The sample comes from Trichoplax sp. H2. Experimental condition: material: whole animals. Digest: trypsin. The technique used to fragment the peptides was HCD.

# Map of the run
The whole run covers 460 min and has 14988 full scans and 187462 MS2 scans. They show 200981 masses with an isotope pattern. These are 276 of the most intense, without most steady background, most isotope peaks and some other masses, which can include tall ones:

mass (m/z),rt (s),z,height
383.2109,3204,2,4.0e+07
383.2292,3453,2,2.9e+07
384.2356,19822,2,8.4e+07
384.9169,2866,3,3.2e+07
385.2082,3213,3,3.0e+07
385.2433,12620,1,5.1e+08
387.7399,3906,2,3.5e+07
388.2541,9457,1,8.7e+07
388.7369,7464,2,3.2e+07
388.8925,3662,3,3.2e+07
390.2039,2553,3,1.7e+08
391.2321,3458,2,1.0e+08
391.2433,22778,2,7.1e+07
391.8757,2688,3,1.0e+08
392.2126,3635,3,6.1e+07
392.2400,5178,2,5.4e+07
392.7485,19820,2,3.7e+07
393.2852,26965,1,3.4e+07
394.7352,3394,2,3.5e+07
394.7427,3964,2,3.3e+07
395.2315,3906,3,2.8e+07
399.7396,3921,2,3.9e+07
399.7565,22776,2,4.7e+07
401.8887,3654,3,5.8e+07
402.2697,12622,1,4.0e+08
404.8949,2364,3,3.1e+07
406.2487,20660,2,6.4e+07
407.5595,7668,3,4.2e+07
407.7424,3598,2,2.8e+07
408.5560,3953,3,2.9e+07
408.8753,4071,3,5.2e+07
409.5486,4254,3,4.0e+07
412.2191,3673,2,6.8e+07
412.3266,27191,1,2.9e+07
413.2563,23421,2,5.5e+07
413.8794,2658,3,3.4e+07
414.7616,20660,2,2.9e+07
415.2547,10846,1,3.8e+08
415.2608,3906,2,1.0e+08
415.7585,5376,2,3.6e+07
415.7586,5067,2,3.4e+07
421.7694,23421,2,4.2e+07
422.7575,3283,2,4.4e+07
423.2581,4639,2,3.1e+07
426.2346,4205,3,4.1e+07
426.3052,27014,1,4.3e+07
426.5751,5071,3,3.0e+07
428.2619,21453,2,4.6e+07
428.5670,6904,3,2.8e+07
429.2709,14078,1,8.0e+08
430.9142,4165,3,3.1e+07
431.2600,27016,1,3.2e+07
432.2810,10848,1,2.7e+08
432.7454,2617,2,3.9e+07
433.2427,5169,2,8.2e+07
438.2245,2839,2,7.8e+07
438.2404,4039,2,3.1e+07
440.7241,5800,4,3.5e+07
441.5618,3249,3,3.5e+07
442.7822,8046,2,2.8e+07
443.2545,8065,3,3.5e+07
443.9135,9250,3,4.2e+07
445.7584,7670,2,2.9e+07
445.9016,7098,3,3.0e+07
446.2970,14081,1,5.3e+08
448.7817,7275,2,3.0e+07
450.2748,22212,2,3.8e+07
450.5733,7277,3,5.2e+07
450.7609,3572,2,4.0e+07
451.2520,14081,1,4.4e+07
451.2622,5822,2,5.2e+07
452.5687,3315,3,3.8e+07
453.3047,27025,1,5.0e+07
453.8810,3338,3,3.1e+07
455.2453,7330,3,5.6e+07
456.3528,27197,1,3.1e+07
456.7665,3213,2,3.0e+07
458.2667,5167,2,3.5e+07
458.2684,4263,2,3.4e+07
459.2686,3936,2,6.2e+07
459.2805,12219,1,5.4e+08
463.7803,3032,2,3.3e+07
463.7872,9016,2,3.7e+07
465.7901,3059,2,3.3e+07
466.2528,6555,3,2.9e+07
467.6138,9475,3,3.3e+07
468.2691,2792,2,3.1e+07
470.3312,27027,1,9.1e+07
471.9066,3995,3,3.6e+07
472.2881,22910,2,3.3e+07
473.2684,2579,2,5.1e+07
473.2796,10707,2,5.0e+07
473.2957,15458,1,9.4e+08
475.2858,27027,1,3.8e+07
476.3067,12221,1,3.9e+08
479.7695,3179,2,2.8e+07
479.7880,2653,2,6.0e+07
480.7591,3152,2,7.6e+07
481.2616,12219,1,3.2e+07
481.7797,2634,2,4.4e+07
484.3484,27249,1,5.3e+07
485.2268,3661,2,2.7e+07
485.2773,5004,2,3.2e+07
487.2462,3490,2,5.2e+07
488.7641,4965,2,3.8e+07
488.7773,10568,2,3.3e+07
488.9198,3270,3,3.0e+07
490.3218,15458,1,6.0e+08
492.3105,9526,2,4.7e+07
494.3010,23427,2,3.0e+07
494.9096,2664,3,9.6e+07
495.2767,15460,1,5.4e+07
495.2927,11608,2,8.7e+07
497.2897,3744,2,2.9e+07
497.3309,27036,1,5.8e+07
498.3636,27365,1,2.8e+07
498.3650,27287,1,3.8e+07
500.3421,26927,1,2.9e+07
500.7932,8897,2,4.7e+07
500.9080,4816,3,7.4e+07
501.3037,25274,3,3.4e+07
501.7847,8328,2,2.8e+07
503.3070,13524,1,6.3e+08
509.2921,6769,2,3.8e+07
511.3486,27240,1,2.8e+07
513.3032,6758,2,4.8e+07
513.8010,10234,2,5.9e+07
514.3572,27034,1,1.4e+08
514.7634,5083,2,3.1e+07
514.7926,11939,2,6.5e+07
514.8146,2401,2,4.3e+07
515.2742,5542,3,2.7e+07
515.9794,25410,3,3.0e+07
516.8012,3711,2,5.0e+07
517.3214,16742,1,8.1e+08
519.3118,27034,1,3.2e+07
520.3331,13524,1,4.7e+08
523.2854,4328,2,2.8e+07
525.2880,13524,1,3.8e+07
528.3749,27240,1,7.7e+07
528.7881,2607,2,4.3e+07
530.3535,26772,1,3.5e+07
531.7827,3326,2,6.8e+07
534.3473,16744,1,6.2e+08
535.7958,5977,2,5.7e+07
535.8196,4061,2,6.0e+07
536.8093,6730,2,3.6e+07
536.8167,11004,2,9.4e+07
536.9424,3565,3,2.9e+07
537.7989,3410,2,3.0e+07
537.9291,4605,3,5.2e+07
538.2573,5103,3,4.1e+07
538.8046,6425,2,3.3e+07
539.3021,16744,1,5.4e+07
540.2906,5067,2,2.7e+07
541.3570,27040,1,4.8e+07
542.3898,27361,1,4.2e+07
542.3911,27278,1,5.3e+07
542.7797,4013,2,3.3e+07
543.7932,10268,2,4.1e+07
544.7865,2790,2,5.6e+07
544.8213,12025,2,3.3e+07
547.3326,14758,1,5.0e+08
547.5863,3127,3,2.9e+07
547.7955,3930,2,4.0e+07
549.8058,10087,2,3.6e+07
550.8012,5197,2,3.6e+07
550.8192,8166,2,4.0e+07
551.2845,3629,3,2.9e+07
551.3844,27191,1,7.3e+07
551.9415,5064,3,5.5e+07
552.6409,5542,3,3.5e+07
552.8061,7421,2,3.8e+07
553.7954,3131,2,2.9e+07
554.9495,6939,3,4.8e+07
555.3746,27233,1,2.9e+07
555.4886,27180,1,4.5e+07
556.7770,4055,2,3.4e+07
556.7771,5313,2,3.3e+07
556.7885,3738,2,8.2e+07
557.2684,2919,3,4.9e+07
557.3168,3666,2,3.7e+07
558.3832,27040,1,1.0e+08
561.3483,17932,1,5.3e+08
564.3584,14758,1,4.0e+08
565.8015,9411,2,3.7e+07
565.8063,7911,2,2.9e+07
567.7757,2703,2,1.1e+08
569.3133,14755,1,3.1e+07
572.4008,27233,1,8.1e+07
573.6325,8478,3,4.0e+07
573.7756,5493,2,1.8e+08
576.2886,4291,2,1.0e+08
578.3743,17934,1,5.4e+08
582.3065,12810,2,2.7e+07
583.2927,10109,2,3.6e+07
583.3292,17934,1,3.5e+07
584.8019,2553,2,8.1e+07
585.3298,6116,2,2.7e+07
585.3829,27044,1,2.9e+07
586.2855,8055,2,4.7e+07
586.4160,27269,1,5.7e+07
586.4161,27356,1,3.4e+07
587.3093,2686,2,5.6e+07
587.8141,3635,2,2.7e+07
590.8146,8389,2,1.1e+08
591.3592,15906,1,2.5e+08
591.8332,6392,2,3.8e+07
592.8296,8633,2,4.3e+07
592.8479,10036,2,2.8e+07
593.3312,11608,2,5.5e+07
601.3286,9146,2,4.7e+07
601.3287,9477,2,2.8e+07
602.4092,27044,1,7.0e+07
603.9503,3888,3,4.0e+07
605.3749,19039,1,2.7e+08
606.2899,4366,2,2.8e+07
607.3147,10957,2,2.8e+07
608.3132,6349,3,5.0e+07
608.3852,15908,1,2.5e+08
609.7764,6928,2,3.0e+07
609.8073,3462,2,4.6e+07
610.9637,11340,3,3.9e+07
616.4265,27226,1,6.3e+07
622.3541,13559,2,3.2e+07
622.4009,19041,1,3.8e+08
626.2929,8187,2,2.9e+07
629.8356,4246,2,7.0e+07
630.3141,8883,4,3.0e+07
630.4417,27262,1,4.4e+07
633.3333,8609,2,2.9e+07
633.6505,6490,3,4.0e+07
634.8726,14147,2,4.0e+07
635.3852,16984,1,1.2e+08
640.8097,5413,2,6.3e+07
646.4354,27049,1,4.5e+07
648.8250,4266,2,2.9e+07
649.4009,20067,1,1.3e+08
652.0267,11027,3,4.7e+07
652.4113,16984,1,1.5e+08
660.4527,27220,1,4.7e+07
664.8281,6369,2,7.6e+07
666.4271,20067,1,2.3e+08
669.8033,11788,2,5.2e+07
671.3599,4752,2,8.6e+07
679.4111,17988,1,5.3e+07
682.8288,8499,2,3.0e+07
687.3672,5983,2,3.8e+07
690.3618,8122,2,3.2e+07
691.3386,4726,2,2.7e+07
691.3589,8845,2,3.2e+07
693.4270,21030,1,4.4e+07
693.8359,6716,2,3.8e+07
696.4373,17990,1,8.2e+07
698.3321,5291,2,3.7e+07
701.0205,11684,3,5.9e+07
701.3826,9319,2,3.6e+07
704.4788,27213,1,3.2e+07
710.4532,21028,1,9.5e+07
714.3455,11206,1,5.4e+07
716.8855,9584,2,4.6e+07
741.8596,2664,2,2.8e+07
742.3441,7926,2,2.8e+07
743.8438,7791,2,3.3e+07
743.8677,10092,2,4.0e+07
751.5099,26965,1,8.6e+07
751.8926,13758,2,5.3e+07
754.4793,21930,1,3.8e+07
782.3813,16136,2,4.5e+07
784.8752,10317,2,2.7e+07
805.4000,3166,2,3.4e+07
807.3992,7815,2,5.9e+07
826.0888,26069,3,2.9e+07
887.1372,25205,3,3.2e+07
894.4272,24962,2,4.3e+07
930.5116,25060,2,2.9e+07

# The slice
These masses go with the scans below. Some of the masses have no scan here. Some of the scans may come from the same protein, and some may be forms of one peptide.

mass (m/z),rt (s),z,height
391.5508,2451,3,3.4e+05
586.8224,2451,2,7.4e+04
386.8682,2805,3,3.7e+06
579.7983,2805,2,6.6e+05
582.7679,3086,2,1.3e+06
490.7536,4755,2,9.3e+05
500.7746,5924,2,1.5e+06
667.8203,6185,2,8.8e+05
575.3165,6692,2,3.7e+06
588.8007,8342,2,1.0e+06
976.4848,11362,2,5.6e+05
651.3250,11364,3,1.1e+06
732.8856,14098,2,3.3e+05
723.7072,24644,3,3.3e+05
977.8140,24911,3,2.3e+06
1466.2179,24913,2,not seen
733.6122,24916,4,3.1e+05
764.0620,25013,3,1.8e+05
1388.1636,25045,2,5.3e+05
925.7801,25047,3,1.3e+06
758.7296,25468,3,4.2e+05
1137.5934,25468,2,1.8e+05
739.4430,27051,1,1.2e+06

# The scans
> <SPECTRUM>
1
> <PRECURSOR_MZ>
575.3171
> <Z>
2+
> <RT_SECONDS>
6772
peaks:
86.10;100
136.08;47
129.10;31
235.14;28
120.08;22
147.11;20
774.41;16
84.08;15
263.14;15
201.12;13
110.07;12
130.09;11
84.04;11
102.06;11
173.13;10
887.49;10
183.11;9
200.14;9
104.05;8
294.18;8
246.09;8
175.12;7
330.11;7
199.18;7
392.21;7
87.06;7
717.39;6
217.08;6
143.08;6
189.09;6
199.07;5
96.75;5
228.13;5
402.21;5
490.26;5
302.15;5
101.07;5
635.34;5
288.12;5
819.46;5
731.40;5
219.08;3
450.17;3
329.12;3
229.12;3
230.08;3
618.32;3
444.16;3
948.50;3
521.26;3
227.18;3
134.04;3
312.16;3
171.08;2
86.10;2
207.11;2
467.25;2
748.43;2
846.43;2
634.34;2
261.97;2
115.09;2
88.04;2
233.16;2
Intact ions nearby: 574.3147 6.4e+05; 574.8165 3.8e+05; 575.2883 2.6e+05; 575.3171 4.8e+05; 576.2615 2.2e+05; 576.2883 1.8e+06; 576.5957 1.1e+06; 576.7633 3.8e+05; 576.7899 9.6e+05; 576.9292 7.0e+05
Marked peaks: y1 (147.11) | y6 (490.26) | y9 (774.41) | y10 (887.49) | b2 (263.14) | b7 (717.39) | y1-18 (129.10) | y1-17 (130.09) | y2-18 (200.14) | y2-17 (201.12) | a2 (235.14) | internal AA-28 (115.09) | internal AA (143.08) | internal NL (228.13) | imm K-17 (84.08) | imm L/I (86.10) | imm N (87.06) | imm Y (136.08)
Possible sequences:
#1 VYIGNLGSGAAK (confidence 90%)

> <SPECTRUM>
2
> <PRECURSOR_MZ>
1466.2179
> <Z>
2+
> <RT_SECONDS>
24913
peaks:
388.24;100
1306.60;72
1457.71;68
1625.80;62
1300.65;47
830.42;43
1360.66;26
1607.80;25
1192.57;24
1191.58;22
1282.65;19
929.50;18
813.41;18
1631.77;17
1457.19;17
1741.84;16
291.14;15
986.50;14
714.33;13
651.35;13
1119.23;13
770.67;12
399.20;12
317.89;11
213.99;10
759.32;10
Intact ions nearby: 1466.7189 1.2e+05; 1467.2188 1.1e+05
Marked peaks: y3 (388.24) | y12 (1300.65) | y15 (1625.80) | y15^2 (813.41) | y25^2 (1360.66) | b8 (830.42) | b11 (1191.58) | b12 (1306.60) | b15 (1631.77) | y12-18 (1282.65) | y15-18 (1607.80) | b3-18 (291.14) | b7-17 (714.33) | precursor-18^2 (1457.19) | precursor-17^2 (1457.71) | internal PPGF (399.20) | b11 13C (1192.57)
Possible sequences:
#1 NPPGFAFVVFDDPLDAQDAVEALDGRR (confidence 90%)

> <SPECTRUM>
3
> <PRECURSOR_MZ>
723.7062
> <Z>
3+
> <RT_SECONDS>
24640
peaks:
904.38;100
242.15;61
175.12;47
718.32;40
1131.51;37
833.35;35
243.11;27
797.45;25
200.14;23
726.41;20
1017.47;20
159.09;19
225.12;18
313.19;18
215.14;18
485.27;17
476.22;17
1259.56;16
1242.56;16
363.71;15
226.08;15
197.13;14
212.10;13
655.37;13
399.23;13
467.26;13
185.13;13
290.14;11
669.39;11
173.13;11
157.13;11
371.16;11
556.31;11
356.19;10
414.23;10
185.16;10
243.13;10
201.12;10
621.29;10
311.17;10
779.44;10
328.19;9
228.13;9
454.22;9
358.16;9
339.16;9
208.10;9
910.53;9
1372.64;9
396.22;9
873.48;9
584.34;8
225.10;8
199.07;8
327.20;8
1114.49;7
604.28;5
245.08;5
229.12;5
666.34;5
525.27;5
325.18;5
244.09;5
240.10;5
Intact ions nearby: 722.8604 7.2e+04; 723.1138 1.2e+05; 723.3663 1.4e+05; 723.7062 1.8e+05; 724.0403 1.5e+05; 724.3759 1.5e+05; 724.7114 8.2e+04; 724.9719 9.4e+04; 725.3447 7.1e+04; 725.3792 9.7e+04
Marked peaks: y1 (175.12) | y2 (290.14) | y3 (476.22) | y4 (604.28) | y5 (718.32) | y6 (833.35) | y7 (904.38) | y8 (1017.47) | y9 (1131.51) | y10 (1259.56) | y11 (1372.64) | b2 (242.15) | b3 (313.19) | b6 (584.34) | b7 (655.37) | b8 (726.41) | b9 (797.45) | b10 (910.53) | y9-17 (1114.49) | y10-18^2 (621.29) | b2-17 (225.12) | b5-17 (454.22) | b9-18 (779.44) | internal AL-28 (157.13) | internal AL (185.13) | internal NI-28 (200.14) | internal NI (228.13) | internal QN (243.11) | internal ALAA (327.20) | internal IQN (356.19) | imm W (159.09)
Possible sequences:
#1 LQASALAAAIQNIADNQWDR (confidence 99%)

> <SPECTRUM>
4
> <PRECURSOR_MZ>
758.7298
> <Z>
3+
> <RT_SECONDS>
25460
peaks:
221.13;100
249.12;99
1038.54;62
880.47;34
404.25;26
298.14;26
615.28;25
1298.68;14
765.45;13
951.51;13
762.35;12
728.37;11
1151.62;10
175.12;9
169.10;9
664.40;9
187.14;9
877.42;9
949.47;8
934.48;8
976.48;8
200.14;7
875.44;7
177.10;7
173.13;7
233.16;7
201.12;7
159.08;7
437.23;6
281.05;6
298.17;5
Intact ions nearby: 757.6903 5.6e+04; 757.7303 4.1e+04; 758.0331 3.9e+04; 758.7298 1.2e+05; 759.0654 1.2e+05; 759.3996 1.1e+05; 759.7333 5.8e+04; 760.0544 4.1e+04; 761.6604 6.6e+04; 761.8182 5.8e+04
Marked peaks: y4 (404.25) | y6 (664.40) | y7 (765.45) | y8 (880.47) | y9 (951.51) | y10 (1038.54) | y11 (1151.62) | y12 (1298.68) | b2 (249.12) | b8 (877.42) | b9 (976.48) | y9-17 (934.48) | b7-18 (728.37) | a2 (221.13) | internal SA (159.08) | internal PA (169.10) | internal LS-28 (173.13) | internal LS (201.12) | internal PAE (298.14)
Possible sequences:
#1 TFLPAESMVFLSADTFLGSIK (confidence 99%)

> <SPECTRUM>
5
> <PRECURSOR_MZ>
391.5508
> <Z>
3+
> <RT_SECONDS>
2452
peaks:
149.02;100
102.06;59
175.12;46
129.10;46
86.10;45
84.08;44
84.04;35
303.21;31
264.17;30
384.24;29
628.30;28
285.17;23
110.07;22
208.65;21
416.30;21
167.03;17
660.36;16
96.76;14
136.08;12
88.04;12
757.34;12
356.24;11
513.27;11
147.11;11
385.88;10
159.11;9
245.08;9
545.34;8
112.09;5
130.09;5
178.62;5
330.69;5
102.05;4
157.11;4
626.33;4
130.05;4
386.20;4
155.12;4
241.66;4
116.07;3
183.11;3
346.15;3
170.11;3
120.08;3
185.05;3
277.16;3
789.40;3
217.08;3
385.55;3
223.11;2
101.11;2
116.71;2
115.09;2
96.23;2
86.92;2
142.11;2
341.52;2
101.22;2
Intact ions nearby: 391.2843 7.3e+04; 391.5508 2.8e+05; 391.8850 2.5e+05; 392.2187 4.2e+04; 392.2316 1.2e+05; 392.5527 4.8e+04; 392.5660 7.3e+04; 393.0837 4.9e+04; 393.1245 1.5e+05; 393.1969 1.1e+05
Marked peaks: y1 (175.12) | y2 (303.21) | y3 (416.30) | y3^2 (208.65) | y4 (545.34) | y5 (660.36) | y5^2 (330.69) | y6 (789.40) | b3 (384.24) | b4 (513.27) | b5 (628.30) | b6 (757.34) | y1-18 (157.11) | y4-18^2 (264.17) | y6-18^2 (386.20) | a3 (356.24) | precursor-18^3 (385.55) | precursor-17^3 (385.88) | internal ED-28 (217.08) | internal ED (245.08) | imm E-18 (84.04) | imm K-17 (84.08) | imm L/I (86.10) | imm D (88.04) | imm K (101.11) | imm E (102.06) | imm R-17 (112.09)
Possible sequences:
#1 RNLEDEIKR (confidence 99%)

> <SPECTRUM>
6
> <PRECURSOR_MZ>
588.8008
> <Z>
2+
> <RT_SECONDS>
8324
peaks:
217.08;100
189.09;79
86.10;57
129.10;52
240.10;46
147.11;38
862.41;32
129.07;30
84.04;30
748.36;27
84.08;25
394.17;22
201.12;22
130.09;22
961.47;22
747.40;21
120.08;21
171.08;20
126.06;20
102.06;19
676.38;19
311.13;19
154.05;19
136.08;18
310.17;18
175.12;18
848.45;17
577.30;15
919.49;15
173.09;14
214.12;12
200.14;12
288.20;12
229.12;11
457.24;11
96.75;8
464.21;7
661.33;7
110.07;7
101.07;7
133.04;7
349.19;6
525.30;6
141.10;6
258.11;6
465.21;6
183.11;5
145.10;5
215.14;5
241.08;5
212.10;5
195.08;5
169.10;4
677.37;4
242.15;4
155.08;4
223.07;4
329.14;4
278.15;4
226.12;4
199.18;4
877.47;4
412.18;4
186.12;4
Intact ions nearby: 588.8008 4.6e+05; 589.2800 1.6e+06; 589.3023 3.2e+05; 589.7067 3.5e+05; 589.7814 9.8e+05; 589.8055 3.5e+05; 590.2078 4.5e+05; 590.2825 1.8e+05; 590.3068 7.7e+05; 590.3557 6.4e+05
Marked peaks: y1 (147.11) | y2 (278.15) | y3 (349.19) | y4 (464.21) | y5 (577.30) | y6 (676.38) | y7 (747.40) | y8 (848.45) | y9 (919.49) | b2 (258.11) | b3 (329.14) | y1-18 (129.10) | y1-17 (130.09) | b2-18 (240.10) | b2-17 (241.08) | b3-18 (311.13) | b4-18 (412.18) | a1 (102.06) | imm E-18 (84.04) | imm K-17 (84.08) | imm L/I (86.10) | imm Q (101.07)
Possible sequences:
#1 EQATAVIDAMK (confidence 99%)

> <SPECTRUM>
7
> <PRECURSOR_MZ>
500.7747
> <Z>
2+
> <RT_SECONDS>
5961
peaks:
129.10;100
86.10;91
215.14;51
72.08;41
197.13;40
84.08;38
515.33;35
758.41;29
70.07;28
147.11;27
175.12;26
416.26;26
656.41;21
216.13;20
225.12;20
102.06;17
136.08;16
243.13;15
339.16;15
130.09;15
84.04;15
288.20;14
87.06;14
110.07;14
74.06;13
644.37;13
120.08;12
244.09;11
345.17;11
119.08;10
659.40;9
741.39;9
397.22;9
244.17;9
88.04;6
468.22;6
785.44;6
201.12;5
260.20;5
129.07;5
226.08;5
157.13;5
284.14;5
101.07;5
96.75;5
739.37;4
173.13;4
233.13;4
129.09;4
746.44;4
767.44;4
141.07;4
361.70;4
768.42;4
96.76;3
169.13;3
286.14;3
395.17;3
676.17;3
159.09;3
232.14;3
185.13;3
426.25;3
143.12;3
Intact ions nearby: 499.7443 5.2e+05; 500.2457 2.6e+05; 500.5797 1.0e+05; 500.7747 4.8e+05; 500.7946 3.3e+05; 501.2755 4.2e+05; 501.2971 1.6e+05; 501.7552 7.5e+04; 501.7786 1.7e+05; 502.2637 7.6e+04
Marked peaks: y1 (175.12) | y2 (288.20) | y3 (416.26) | y4 (515.33) | y5 (644.37) | y6 (758.41) | b2 (243.13) | y6-17 (741.39) | b2-18 (225.12) | b3-18 (339.16) | a1 (102.06) | a2 (215.14) | internal NE-18 (226.08) | internal NE (244.09) | imm V (72.08) | imm E-18 (84.04) | imm L/I (86.10) | imm N (87.06) | imm Q (101.07)
Possible sequences:
#1 ELNEVQLR (confidence 99%)

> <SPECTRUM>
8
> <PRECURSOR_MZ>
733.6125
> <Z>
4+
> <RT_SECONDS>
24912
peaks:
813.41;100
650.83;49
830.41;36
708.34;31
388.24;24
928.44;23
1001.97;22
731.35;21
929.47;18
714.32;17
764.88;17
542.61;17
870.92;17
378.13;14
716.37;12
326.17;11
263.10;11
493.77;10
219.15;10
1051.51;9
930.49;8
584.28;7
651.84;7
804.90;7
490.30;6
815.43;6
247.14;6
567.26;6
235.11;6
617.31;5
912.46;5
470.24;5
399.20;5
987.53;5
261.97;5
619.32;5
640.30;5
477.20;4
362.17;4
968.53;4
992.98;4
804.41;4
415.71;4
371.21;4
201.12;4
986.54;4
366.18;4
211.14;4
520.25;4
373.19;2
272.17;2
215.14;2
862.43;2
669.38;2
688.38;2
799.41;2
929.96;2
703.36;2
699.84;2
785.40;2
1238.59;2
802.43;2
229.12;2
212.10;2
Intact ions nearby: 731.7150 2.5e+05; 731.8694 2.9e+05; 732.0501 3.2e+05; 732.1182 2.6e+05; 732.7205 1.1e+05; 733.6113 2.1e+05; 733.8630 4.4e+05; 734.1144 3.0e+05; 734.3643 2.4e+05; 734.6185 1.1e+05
The same neutral mass as scan 2, in a different charge state and at about the same time. Shared peaks include scan 2's b8, y3 and y15^2.
Marked peaks: y3 (388.24) | y9 (986.54) | y9^2 (493.77) | y12^2 (650.83) | y13^2 (708.34) | y14^2 (764.88) | y15^2 (813.41) | y15^3 (542.61) | y16^2 (870.92) | y17^2 (928.44) | y18^2 (1001.97) | y19^2 (1051.51) | b2 (212.10) | b4 (366.18) | b6 (584.28) | b7 (731.35) | b8 (830.41) | y3-17 (371.21) | y6-18 (669.38) | y7-17 (799.41) | y9-18 (968.53) | y13-17^2 (699.84) | y15-18^2 (804.41) | y15-17^2 (804.90) | y18-18^2 (992.98) | b6-17 (567.26) | b7-17 (714.32) | b9-17 (912.46) | a7 (703.36) | internal LD-28 (201.12) | internal PL (211.14) | internal FV-28 (219.15) | internal LD (229.12) | internal FD-28 (235.11) | internal FV (247.14) | internal FD (263.10) | internal DPL (326.17) | internal VFD (362.17) | internal PGFA (373.19) | internal FDD (378.13) | internal PPGF (399.20) | internal PPGFA (470.24) | internal VFDD (477.20) | internal PGFAF (520.25) | internal PPGFAF (617.31) | internal PGFAFV (619.32)
Possible sequences:
#1 NPPGFAFVVFDDPLDAQDAVEALDGRR (confidence 99%)

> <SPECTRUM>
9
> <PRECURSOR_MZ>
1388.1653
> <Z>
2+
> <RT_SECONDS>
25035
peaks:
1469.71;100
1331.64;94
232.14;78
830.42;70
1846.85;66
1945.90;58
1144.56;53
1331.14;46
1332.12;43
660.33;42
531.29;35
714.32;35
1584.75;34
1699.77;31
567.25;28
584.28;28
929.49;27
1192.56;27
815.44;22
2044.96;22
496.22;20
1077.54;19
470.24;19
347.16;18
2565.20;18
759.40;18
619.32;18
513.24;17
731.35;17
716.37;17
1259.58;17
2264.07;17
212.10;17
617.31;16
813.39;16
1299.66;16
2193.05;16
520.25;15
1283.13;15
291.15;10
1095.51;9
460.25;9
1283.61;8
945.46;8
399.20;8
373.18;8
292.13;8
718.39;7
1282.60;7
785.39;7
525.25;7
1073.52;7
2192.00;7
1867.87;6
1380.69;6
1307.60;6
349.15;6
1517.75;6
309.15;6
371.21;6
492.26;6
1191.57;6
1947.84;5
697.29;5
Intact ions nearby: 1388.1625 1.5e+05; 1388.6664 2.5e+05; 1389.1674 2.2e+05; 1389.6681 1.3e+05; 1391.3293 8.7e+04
Compared with scan 8, this peptide measures about 156.10 Da lighter. The peaks in common include that scan's b2, b6, b7 and b8. Shifted by that mass: scan 8's y3 to 232.14 (y2 here).
Marked peaks: y2 (232.14) | y3 (347.16) | y4 (460.25) | y5 (531.29) | y6 (660.33) | y7 (759.40) | y9 (945.46) | y10 (1073.52) | y11 (1144.56) | y12 (1259.58) | y14 (1469.71) | y15 (1584.75) | y16 (1699.77) | y17 (1846.85) | y19 (2044.96) | y24^2 (1282.60) | y25^2 (1331.14) | b2 (212.10) | b3 (309.15) | b5 (513.24) | b6 (584.28) | b7 (731.35) | b8 (830.42) | b9 (929.49) | b11 (1191.57) | b18 (1945.90) | b3-18 (291.15) | b3-17 (292.13) | b4-17 (349.15) | b5-17 (496.22) | b6-17 (567.25) | b7-17 (714.32) | b8-17 (813.39) | internal PGFA (373.18) | internal PPGF (399.20) | internal PPGFA (470.24) | internal PGFAF (520.25) | internal PPGFAF (617.31) | internal PGFAFV (619.32) | y25^2 13C (1331.64)
Possible sequences:
#1 NPPGFAFVVFDDPLDAQDAVEALDGR (confidence 99%)

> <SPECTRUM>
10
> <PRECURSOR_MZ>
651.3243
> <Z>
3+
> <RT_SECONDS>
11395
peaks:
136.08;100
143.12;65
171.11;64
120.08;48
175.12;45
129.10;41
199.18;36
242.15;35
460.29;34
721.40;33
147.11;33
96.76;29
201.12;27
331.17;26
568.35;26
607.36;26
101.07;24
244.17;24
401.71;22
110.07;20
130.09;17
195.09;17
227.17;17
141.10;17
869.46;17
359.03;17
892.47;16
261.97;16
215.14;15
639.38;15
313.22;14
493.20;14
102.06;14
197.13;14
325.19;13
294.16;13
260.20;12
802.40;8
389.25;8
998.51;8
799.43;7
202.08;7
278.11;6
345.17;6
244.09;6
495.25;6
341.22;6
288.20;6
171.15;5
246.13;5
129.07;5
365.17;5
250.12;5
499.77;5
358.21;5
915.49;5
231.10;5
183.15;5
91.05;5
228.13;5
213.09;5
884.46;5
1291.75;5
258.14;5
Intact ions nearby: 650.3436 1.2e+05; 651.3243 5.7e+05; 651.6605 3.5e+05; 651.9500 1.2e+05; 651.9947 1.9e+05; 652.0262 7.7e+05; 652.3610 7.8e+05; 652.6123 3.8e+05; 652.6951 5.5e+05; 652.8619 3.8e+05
Marked peaks: y1 (175.12) | y2 (288.20) | y3 (389.25) | y4 (460.29) | y5 (607.36) | y6 (721.40) | y7 (884.46) | y8 (998.51) | b2 (171.11) | b3 (242.15) | b4 (341.22) | b6-17 (495.25) | a2 (143.12) | a4 (313.22) | internal GA (129.07) | internal TI-18 (197.13) | internal TI (215.14) | internal GAV (228.13) | internal QD (244.09) | internal NY-28 (250.12) | internal NY (278.11) | imm Q (101.07) | imm F (120.08) | imm Y (136.08)
Possible sequences:
#1 LGAVGNAQQDNYNFATIR (confidence 99%)
Probably mixed in: VAPEEHPVLLTEAPLNPK (3+, m/z 652.03): y1 (147.11) | y2 (244.17) | y3 (358.21) | y5 (568.35) | y6 (639.38) | y12 (1291.75)

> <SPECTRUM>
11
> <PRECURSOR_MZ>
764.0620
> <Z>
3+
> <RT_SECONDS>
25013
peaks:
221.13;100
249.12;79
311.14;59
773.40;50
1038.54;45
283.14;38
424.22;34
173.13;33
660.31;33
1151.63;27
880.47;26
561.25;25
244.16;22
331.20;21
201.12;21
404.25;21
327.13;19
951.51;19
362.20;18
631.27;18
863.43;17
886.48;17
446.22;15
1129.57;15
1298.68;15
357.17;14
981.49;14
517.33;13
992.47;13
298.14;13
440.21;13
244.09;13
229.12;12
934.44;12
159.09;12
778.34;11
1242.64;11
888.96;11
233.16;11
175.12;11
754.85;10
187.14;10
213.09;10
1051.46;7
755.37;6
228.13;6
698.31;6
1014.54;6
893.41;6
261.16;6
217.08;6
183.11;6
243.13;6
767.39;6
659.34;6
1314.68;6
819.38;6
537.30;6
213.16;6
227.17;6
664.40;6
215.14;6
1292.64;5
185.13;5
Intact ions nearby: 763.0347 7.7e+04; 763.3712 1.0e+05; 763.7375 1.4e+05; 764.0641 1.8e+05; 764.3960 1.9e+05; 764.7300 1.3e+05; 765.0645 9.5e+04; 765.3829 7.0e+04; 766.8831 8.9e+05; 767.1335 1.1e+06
Relative to scan 4, the neutral mass is about 16.00 Da heavier. Shared peaks include that scan's b2, y4, y6, y8, y9, y10, y11 and y12. Shifted by that mass: that scan's b8 to 893.41, b9 to 992.47.
Marked peaks: y4 (404.25) | y5 (517.33) | y6 (664.40) | y8 (880.47) | y9 (951.51) | y10 (1038.54) | y11 (1151.63) | y12 (1298.68) | b2 (249.12) | b3 (362.20) | b6 (659.34) | b8 (893.41) | b9 (992.47) | a2 (221.13) | internal PAE (298.14) | internal PAESM[+15.9949]V (631.27)
Possible sequences:
#1 TFLPAESM[+15.9949]VFLSADTFLGSIK (confidence 99%)

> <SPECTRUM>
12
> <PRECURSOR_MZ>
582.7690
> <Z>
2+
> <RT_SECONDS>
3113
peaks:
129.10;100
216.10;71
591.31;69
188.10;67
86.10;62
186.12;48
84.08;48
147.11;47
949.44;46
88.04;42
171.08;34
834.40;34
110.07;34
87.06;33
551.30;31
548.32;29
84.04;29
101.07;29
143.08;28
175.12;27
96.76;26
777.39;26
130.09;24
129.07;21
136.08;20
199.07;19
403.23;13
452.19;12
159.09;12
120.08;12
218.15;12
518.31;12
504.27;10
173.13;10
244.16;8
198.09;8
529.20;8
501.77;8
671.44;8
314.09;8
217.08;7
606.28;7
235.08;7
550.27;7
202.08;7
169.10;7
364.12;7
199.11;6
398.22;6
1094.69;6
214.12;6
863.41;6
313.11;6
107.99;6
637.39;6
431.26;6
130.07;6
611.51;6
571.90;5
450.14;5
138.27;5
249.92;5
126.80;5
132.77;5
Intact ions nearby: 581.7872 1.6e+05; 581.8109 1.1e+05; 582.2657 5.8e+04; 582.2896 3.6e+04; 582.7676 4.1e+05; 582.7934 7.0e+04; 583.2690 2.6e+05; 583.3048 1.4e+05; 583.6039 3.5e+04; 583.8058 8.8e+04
Marked peaks: y1 (147.11) | y2 (218.15) | y4 (403.23) | y5 (504.27) | y6 (591.31) | y7 (777.39) | y8 (834.40) | y9 (949.44) | b2 (216.10) | y1-18 (129.10) | y1-17 (130.09) | b2-18 (198.09) | b2-17 (199.07) | b3-18 (313.11) | b3-17 (314.09) | a1 (87.06) | a2 (188.10) | imm Q-17 (84.04) | imm K-17 (84.08) | imm D (88.04) | imm Q (101.07) | imm W (159.09)
Possible sequences:
#1 NTDGWSTGQAK (confidence 99%)

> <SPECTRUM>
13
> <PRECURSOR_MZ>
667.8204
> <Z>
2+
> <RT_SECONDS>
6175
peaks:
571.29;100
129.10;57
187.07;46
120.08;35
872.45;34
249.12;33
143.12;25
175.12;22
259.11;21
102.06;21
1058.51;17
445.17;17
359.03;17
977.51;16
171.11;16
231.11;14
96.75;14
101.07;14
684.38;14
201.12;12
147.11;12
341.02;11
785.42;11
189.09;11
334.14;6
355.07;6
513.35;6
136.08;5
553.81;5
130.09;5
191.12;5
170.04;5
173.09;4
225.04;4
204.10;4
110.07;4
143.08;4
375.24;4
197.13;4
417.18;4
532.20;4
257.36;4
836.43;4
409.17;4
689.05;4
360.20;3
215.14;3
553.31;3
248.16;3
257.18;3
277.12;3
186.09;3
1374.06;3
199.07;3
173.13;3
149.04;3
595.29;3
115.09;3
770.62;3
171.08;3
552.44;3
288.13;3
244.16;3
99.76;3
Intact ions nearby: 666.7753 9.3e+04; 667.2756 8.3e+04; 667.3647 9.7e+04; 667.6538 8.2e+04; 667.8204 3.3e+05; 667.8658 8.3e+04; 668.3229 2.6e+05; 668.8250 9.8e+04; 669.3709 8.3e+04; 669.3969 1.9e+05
Marked peaks: y1 (175.12) | y3 (360.20) | y5 (571.29) | y6 (684.38) | y7 (785.42) | y8 (872.45) | b2 (277.12) | b3 (334.14) | b2-18 (259.11) | b4-18 (445.17) | b5-18 (532.20) | a1 (102.06) | a2 (249.12) | internal ST-18 (171.08) | internal GQ (186.09) | internal GE (187.07) | internal ST (189.09) | internal TL-18 (197.13) | internal TL (215.14) | imm Q (101.07) | imm F (120.08)
Possible sequences:
#1 EFGESTLPNGQR (confidence 99%)

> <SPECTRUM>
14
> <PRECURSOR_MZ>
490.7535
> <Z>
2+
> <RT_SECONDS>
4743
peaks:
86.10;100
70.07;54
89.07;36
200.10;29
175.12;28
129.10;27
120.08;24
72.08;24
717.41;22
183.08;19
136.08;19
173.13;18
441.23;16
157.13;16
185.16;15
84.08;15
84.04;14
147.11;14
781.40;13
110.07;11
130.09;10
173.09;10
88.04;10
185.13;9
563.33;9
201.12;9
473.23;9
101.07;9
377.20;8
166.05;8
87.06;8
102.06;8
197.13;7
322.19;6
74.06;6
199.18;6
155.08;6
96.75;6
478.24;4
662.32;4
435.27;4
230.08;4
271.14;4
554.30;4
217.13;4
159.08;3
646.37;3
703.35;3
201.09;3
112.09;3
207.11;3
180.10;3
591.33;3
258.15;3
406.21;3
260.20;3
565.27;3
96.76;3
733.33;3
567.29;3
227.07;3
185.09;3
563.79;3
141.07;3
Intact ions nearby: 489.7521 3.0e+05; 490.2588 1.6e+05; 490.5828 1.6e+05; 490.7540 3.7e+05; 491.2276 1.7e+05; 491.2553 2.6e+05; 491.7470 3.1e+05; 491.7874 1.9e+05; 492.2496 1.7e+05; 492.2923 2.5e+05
Marked peaks: y1 (175.12) | y2 (322.19) | y3 (435.27) | y4 (563.33) | y6 (781.40) | b2 (200.10) | b3 (271.14) | y5-64 (646.37) | y6-64 (717.41) | b2-17 (183.08) | imm Q-17 (84.04) | imm L/I (86.10) | imm Q (101.07) | imm R-17 (112.09) | imm F (120.08)
Possible sequences:
#1 AQAM[+15.9949]QLFR (confidence 99%)

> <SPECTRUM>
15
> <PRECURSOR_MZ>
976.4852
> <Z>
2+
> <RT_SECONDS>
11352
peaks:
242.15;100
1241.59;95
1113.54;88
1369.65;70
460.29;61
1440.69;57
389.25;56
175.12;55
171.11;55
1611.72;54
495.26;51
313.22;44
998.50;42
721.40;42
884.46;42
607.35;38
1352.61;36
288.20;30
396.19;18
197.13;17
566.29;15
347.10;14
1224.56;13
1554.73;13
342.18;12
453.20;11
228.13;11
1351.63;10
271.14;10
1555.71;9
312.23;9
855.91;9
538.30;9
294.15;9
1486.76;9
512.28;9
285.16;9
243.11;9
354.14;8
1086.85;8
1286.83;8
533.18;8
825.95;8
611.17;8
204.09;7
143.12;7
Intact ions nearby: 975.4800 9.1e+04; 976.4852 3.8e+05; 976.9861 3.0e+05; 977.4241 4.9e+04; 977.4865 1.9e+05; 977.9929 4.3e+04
Same neutral mass as scan 10, in a different charge state. The peaks in common include scan 10's y1, y2, y3, y4, y5, y6, y7 and y8.
Marked peaks: y1 (175.12) | y2 (288.20) | y3 (389.25) | y4 (460.29) | y5 (607.35) | y6 (721.40) | y7 (884.46) | y8 (998.50) | y9 (1113.54) | y10 (1241.59) | y11 (1369.65) | y12 (1440.69) | y13 (1554.73) | y15^2 (855.91) | b2 (171.11) | b3 (242.15) | b6 (512.28) | y10-17 (1224.56) | y11-18 (1351.63) | y11-17 (1352.61) | b6-17 (495.26) | b7-17 (566.29) | a2 (143.12) | internal GAV (228.13) | internal GNA (243.11) | internal VGN (271.14) | internal GAVG (285.16) | internal AVGN (342.18)
Possible sequences:
#1 LGAVGNAQQDNYNFATIR (confidence 99%)

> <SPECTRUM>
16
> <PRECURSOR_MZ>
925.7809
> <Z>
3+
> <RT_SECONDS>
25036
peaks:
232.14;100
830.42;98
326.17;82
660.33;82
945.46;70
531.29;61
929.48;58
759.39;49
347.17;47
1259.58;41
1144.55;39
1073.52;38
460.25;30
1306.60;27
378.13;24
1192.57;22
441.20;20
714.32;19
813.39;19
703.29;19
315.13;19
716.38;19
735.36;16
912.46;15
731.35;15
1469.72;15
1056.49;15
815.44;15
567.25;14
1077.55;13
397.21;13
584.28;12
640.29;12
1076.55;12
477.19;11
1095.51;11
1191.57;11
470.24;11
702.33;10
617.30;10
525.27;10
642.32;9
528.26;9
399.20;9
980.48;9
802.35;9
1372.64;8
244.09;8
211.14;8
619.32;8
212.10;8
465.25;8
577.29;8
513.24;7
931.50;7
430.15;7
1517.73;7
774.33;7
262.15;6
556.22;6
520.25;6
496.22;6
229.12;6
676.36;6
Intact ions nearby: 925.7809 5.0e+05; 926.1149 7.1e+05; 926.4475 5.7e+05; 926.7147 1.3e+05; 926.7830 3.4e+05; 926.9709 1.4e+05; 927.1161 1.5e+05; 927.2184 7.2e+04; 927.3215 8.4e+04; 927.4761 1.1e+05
The same neutral mass as scan 9, in a different charge state and at about the same time. Recurring here: scan 9's y5, y6, y7, y9, y10, y11, y12 and y14.
Marked peaks: y2 (232.14) | y3 (347.17) | y4 (460.25) | y5 (531.29) | y6 (660.33) | y7 (759.39) | y9 (945.46) | y10 (1073.52) | y11 (1144.55) | y12 (1259.58) | y14 (1469.72) | y14^2 (735.36) | b2 (212.10) | b5 (513.24) | b6 (584.28) | b7 (731.35) | b8 (830.42) | b9 (929.48) | b10 (1076.55) | b11 (1191.57) | b12 (1306.60) | y6-18 (642.32) | y10-17 (1056.49) | y10-18^2 (528.26) | b5-17 (496.22) | b6-17 (567.25) | b7-17 (714.32) | b8-17 (813.39) | b9-17 (912.46) | internal PL (211.14) | internal LD (229.12) | internal QD (244.09) | internal DAQ (315.13) | internal DPL (326.17) | internal FDD (378.13) | internal PLDA (397.21) | internal PPGF (399.20) | internal DAQD (430.15) | internal DDPL (441.20) | internal FAFV (465.25) | internal PPGFA (470.24) | internal VFDD (477.19) | internal PGFAF (520.25) | internal PLDAQ (525.27) | internal PPGFAF (617.30) | internal PGFAFV (619.32) | internal PLDAQD (640.29) | b10 13C (1077.55)
Possible sequences:
#1 NPPGFAFVVFDDPLDAQDAVEALDGR (confidence 99%)

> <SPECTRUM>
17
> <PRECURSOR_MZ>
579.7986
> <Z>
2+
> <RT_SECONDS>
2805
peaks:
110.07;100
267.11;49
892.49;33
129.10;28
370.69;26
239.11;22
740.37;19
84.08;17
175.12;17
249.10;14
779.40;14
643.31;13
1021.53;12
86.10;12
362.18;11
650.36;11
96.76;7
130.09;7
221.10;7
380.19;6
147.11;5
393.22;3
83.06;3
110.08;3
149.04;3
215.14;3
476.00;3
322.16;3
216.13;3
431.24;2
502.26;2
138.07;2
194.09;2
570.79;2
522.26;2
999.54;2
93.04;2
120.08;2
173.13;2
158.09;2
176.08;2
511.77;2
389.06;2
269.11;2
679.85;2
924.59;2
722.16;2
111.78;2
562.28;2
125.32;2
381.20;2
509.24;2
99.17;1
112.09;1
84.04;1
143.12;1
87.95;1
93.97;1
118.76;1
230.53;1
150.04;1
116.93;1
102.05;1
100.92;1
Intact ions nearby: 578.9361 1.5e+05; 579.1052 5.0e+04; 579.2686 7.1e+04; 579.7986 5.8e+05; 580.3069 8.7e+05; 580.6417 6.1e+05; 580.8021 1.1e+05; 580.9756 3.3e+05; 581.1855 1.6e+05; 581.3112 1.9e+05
Marked peaks: y1 (175.12) | y3 (393.22) | y4 (522.26) | y5 (650.36) | y6 (779.40) | y7 (892.49) | y8 (1021.53) | b2 (267.11) | b3 (380.19) | y1-17 (158.09) | y6-18^2 (381.20) | y8-18^2 (502.26) | b2-18 (249.10) | b3-18 (362.18) | a2 (239.11) | precursor-18^2 (570.79) | imm E-18 (84.04) | imm K-17 (84.08) | imm L/I (86.10) | imm E (102.05) | imm H (110.07) | imm R-17 (112.09) | imm F (120.08)
Possible sequences:
#1 HEIEKEFAR (confidence 99%)
Probably mixed in: SKIQDKEGIPPDQQR (3+, m/z 580.31): b2 (216.13) | y3 (431.24) | y5 (643.31) | y6 (740.37) | b9 (999.54)

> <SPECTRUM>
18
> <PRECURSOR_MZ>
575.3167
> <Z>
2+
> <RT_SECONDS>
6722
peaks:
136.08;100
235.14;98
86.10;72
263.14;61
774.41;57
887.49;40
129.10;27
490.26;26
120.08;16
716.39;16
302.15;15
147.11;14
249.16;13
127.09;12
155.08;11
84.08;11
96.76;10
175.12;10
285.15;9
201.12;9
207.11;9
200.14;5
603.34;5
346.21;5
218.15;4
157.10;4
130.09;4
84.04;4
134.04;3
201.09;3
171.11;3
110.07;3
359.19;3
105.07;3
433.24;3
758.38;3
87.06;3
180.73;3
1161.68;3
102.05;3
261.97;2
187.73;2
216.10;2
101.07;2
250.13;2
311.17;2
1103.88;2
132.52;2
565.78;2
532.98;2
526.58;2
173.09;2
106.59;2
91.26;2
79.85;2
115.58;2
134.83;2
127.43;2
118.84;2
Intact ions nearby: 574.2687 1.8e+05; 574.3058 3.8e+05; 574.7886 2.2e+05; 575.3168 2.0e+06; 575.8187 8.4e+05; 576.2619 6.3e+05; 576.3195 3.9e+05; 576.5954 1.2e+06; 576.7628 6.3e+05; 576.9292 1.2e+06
The same precursor as scan 1. Recurring here: that scan's b2, y1, y6, y9 and y10.
Marked peaks: y1 (147.11) | y2 (218.15) | y4 (346.21) | y6 (490.26) | y7 (603.34) | y9 (774.41) | y10 (887.49) | b2 (263.14) | b4 (433.24) | y1-18 (129.10) | y1-17 (130.09) | y2-18 (200.14) | y2-17 (201.12) | a2 (235.14) | internal IG (171.11) | internal SGA (216.10) | internal IGN (285.15) | imm K-17 (84.08) | imm L/I (86.10) | imm N (87.06) | imm Y (136.08)
Possible sequences:
#1 VYIGNLGSGAAK (confidence 99%)

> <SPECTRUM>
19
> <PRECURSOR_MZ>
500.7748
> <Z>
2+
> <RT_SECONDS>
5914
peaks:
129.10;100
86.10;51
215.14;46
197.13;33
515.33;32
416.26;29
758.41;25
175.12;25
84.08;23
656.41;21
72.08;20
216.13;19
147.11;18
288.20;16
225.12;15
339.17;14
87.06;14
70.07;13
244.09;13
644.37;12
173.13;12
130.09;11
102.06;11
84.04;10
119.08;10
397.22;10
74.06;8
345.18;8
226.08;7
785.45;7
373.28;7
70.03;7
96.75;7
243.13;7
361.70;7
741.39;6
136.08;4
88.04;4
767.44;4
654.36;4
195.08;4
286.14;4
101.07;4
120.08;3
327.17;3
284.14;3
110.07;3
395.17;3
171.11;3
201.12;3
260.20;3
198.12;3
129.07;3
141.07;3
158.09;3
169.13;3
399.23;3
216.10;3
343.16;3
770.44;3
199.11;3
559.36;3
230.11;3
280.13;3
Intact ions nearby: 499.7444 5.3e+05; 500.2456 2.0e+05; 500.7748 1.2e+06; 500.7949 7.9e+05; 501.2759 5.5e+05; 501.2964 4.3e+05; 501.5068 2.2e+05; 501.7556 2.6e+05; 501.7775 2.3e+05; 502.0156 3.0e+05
Same precursor as scan 7. The peaks in common include that scan's b2, y1, y2, y3, y4, y5 and y6.
Marked peaks: y1 (175.12) | y2 (288.20) | y3 (416.26) | y4 (515.33) | y5 (644.37) | y6 (758.41) | b2 (243.13) | y1-17 (158.09) | y3-17 (399.23) | y6-17 (741.39) | b2-18 (225.12) | b3-18 (339.17) | a1 (102.06) | a2 (215.14) | internal NE-28 (216.10) | internal NE-18 (226.08) | internal NE (244.09) | internal NEV (343.16) | imm V (72.08) | imm E-18 (84.04) | imm L/I (86.10) | imm N (87.06) | imm Q (101.07)
Possible sequences:
#1 ELNEVQLR (confidence 99%)
Probably mixed in: SKEPWLLK (2+, m/z 500.79): y1 (147.11) | b2 (216.13) | y2 (260.20) | b3 (345.18) | y3 (373.28) | y4 (559.36) | y5 (656.41) | y6 (785.45)

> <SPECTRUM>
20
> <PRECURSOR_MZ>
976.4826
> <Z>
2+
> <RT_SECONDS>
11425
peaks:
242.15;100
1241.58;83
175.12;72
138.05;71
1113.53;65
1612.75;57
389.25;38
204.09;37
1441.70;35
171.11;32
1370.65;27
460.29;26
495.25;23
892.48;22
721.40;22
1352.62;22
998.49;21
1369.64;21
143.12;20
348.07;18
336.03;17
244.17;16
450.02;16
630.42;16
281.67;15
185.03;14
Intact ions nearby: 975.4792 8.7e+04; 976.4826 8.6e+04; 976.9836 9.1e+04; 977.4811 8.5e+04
Same neutral mass as scan 10, at another charge. Shared peaks include scan 10's b2, b3, y1, y3, y4, y6 and y8.
Marked peaks: y1 (175.12) | y3 (389.25) | y4 (460.29) | y6 (721.40) | y8 (998.49) | y9 (1113.53) | y10 (1241.58) | y11 (1369.64) | b2 (171.11) | b3 (242.15) | y11-17 (1352.62) | b6-17 (495.25) | a2 (143.12) | y11 13C (1370.65)
Possible sequences:
#1 LGAVGNAQQDNYNFATIR (confidence 99%)

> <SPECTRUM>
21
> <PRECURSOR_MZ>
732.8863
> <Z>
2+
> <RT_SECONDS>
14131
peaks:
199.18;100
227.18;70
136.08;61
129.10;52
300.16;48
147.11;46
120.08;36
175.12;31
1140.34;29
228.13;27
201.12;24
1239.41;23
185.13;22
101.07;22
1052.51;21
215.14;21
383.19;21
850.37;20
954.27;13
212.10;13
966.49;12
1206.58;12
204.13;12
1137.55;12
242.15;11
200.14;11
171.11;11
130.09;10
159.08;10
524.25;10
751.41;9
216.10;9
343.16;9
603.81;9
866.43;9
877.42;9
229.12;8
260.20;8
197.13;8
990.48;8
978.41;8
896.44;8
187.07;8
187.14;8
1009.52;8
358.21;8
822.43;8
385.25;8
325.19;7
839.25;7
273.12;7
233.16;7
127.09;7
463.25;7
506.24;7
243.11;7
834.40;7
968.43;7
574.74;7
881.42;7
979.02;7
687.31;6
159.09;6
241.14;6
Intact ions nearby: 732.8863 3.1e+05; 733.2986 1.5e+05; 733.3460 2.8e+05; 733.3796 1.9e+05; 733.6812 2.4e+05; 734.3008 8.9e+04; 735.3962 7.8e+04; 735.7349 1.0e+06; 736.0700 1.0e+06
Marked peaks: no ion series assigned
Possible sequences: no confident match

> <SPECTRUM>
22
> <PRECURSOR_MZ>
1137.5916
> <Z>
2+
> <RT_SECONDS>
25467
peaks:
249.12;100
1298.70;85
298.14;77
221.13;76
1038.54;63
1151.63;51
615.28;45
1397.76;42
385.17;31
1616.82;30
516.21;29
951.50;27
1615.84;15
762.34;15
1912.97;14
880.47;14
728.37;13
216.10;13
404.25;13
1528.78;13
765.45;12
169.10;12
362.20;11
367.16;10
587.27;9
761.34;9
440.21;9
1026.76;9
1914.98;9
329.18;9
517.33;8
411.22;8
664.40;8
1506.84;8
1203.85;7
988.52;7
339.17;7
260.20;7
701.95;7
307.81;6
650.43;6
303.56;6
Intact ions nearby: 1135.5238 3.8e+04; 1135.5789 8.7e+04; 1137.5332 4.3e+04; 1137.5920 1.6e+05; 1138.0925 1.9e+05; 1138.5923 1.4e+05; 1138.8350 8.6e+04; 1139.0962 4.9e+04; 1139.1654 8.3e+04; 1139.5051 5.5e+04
The same neutral mass as scan 4, in a different charge state and at about the same time. The peaks in common include that scan's y4, y6, y7, y8, y9, y10, y11 and y12.
Marked peaks: y2 (260.20) | y4 (404.25) | y5 (517.33) | y6 (664.40) | y7 (765.45) | y8 (880.47) | y9 (951.50) | y10 (1038.54) | y11 (1151.63) | y12 (1298.70) | y13 (1397.76) | y14 (1528.78) | y15 (1615.84) | y18 (1912.97) | b2 (249.12) | b3 (362.20) | b7-18 (728.37) | a2 (221.13) | internal PA (169.10) | internal PAE (298.14) | internal PAES (385.17) | internal LPAE (411.22) | internal PAESM (516.21) | internal PAESMV (615.28)
Possible sequences:
#1 TFLPAESMVFLSADTFLGSIK (confidence 99%)

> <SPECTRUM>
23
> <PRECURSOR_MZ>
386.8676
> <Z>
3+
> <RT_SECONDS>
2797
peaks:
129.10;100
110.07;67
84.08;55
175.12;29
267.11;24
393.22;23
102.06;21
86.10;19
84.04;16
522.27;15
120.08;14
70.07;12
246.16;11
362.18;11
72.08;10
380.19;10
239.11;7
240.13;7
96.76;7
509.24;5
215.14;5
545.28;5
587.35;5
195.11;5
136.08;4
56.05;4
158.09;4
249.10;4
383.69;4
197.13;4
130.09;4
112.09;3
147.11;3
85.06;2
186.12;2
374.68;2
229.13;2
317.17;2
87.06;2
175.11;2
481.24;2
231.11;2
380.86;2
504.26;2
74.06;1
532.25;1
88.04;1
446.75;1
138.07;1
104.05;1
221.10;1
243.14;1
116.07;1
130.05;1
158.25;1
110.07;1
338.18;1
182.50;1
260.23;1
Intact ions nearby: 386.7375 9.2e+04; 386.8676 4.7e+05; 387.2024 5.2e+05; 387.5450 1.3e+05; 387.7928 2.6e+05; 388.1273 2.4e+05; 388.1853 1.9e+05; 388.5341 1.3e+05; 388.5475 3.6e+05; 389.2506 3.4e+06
Same neutral mass as scan 17, in a different charge state and at about the same time. The peaks in common include that scan's b2, b3, y1, y3 and y4.
Marked peaks: y1 (175.12) | y2 (246.16) | y3 (393.22) | y4 (522.27) | y7^2 (446.75) | b2 (267.11) | b3 (380.19) | b4 (509.24) | b6^2 (383.69) | y1-17 (158.09) | y2-17 (229.13) | y4-18 (504.26) | y5-17^2 (317.17) | b2-18 (249.10) | b3-18 (362.18) | b6-18^2 (374.68) | a2 (239.11) | precursor-18^3 (380.86) | internal EI-28 (215.14) | internal EI (243.14) | imm E-18 (84.04) | imm K-17 (84.08) | imm L/I (86.10) | imm E (102.06) | imm H (110.07) | imm R-17 (112.09) | imm F (120.08)
Possible sequences:
#1 HEIEKEFAR (confidence 99%)

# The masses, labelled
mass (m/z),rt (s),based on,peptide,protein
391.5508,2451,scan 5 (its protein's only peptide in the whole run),RNLEDEIKR,RecF/RecN/SMC N-terminal domain-containing protein (B3S9S7) (rests on one peptide)
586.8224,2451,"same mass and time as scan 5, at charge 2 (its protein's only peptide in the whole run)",RNLEDEIKR,RecF/RecN/SMC N-terminal domain-containing protein (B3S9S7) (rests on one peptide)
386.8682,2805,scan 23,HEIEKEFAR,RRM domain-containing protein (B3S183)
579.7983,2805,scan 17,HEIEKEFAR,RRM domain-containing protein (B3S183)
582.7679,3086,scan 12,NTDGWSTGQAK,Stereocilin LRR domain-containing protein (B3RPN8)
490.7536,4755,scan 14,AQAM[+15.9949]QLFR,Stereocilin LRR domain-containing protein (B3RPN8)
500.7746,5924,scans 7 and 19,ELNEVQLR,Stereocilin LRR domain-containing protein (B3RPN8)
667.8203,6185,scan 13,EFGESTLPNGQR,Stereocilin LRR domain-containing protein (B3RPN8)
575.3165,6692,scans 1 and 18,VYIGNLGSGAAK,RRM domain-containing protein (B3S183)
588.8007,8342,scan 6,EQATAVIDAMK,Stereocilin LRR domain-containing protein (B3RPN8)
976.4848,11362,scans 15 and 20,LGAVGNAQQDNYNFATIR,Stereocilin LRR domain-containing protein (B3RPN8)
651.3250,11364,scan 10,LGAVGNAQQDNYNFATIR,Stereocilin LRR domain-containing protein (B3RPN8)
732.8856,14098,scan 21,unknown,-
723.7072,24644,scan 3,LQASALAAAIQNIADNQWDR,Stereocilin LRR domain-containing protein (B3RPN8)
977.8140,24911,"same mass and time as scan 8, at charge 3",NPPGFAFVVFDDPLDAQDAVEALDGRR,RRM domain-containing protein (B3S183)
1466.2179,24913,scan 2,NPPGFAFVVFDDPLDAQDAVEALDGRR,RRM domain-containing protein (B3S183)
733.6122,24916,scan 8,NPPGFAFVVFDDPLDAQDAVEALDGRR,RRM domain-containing protein (B3S183)
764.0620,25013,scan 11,TFLPAESM[+15.9949]VFLSADTFLGSIK,Stereocilin LRR domain-containing protein (B3RPN8)
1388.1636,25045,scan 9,NPPGFAFVVFDDPLDAQDAVEALDGR,RRM domain-containing protein (B3S183)
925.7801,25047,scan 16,NPPGFAFVVFDDPLDAQDAVEALDGR,RRM domain-containing protein (B3S183)
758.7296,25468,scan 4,TFLPAESMVFLSADTFLGSIK,Stereocilin LRR domain-containing protein (B3RPN8)
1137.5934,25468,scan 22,TFLPAESMVFLSADTFLGSIK,Stereocilin LRR domain-containing protein (B3RPN8)
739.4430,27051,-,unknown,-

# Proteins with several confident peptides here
- Scans 1, 2, 8, 9, 16, 17, 18 and 23: 4 peptides of RRM domain-containing protein (TRIADDRAFT_64092, B3S183, Trichoplax adhaerens). These scans cover residues 7-27 and 39-65 of its 247 residues.
- Scans 3, 4, 6, 7, 10, 11, 12, 13, 14, 15, 19, 20 and 22: 8 peptides of Stereocilin LRR domain-containing protein (TRIADDRAFT_63672, B3RPN8, Trichoplax adhaerens). These scans cover residues 110-117, 160-170, 267-286, 319-351, 535-542, 549-566 and 597-607 of its 1167 residues.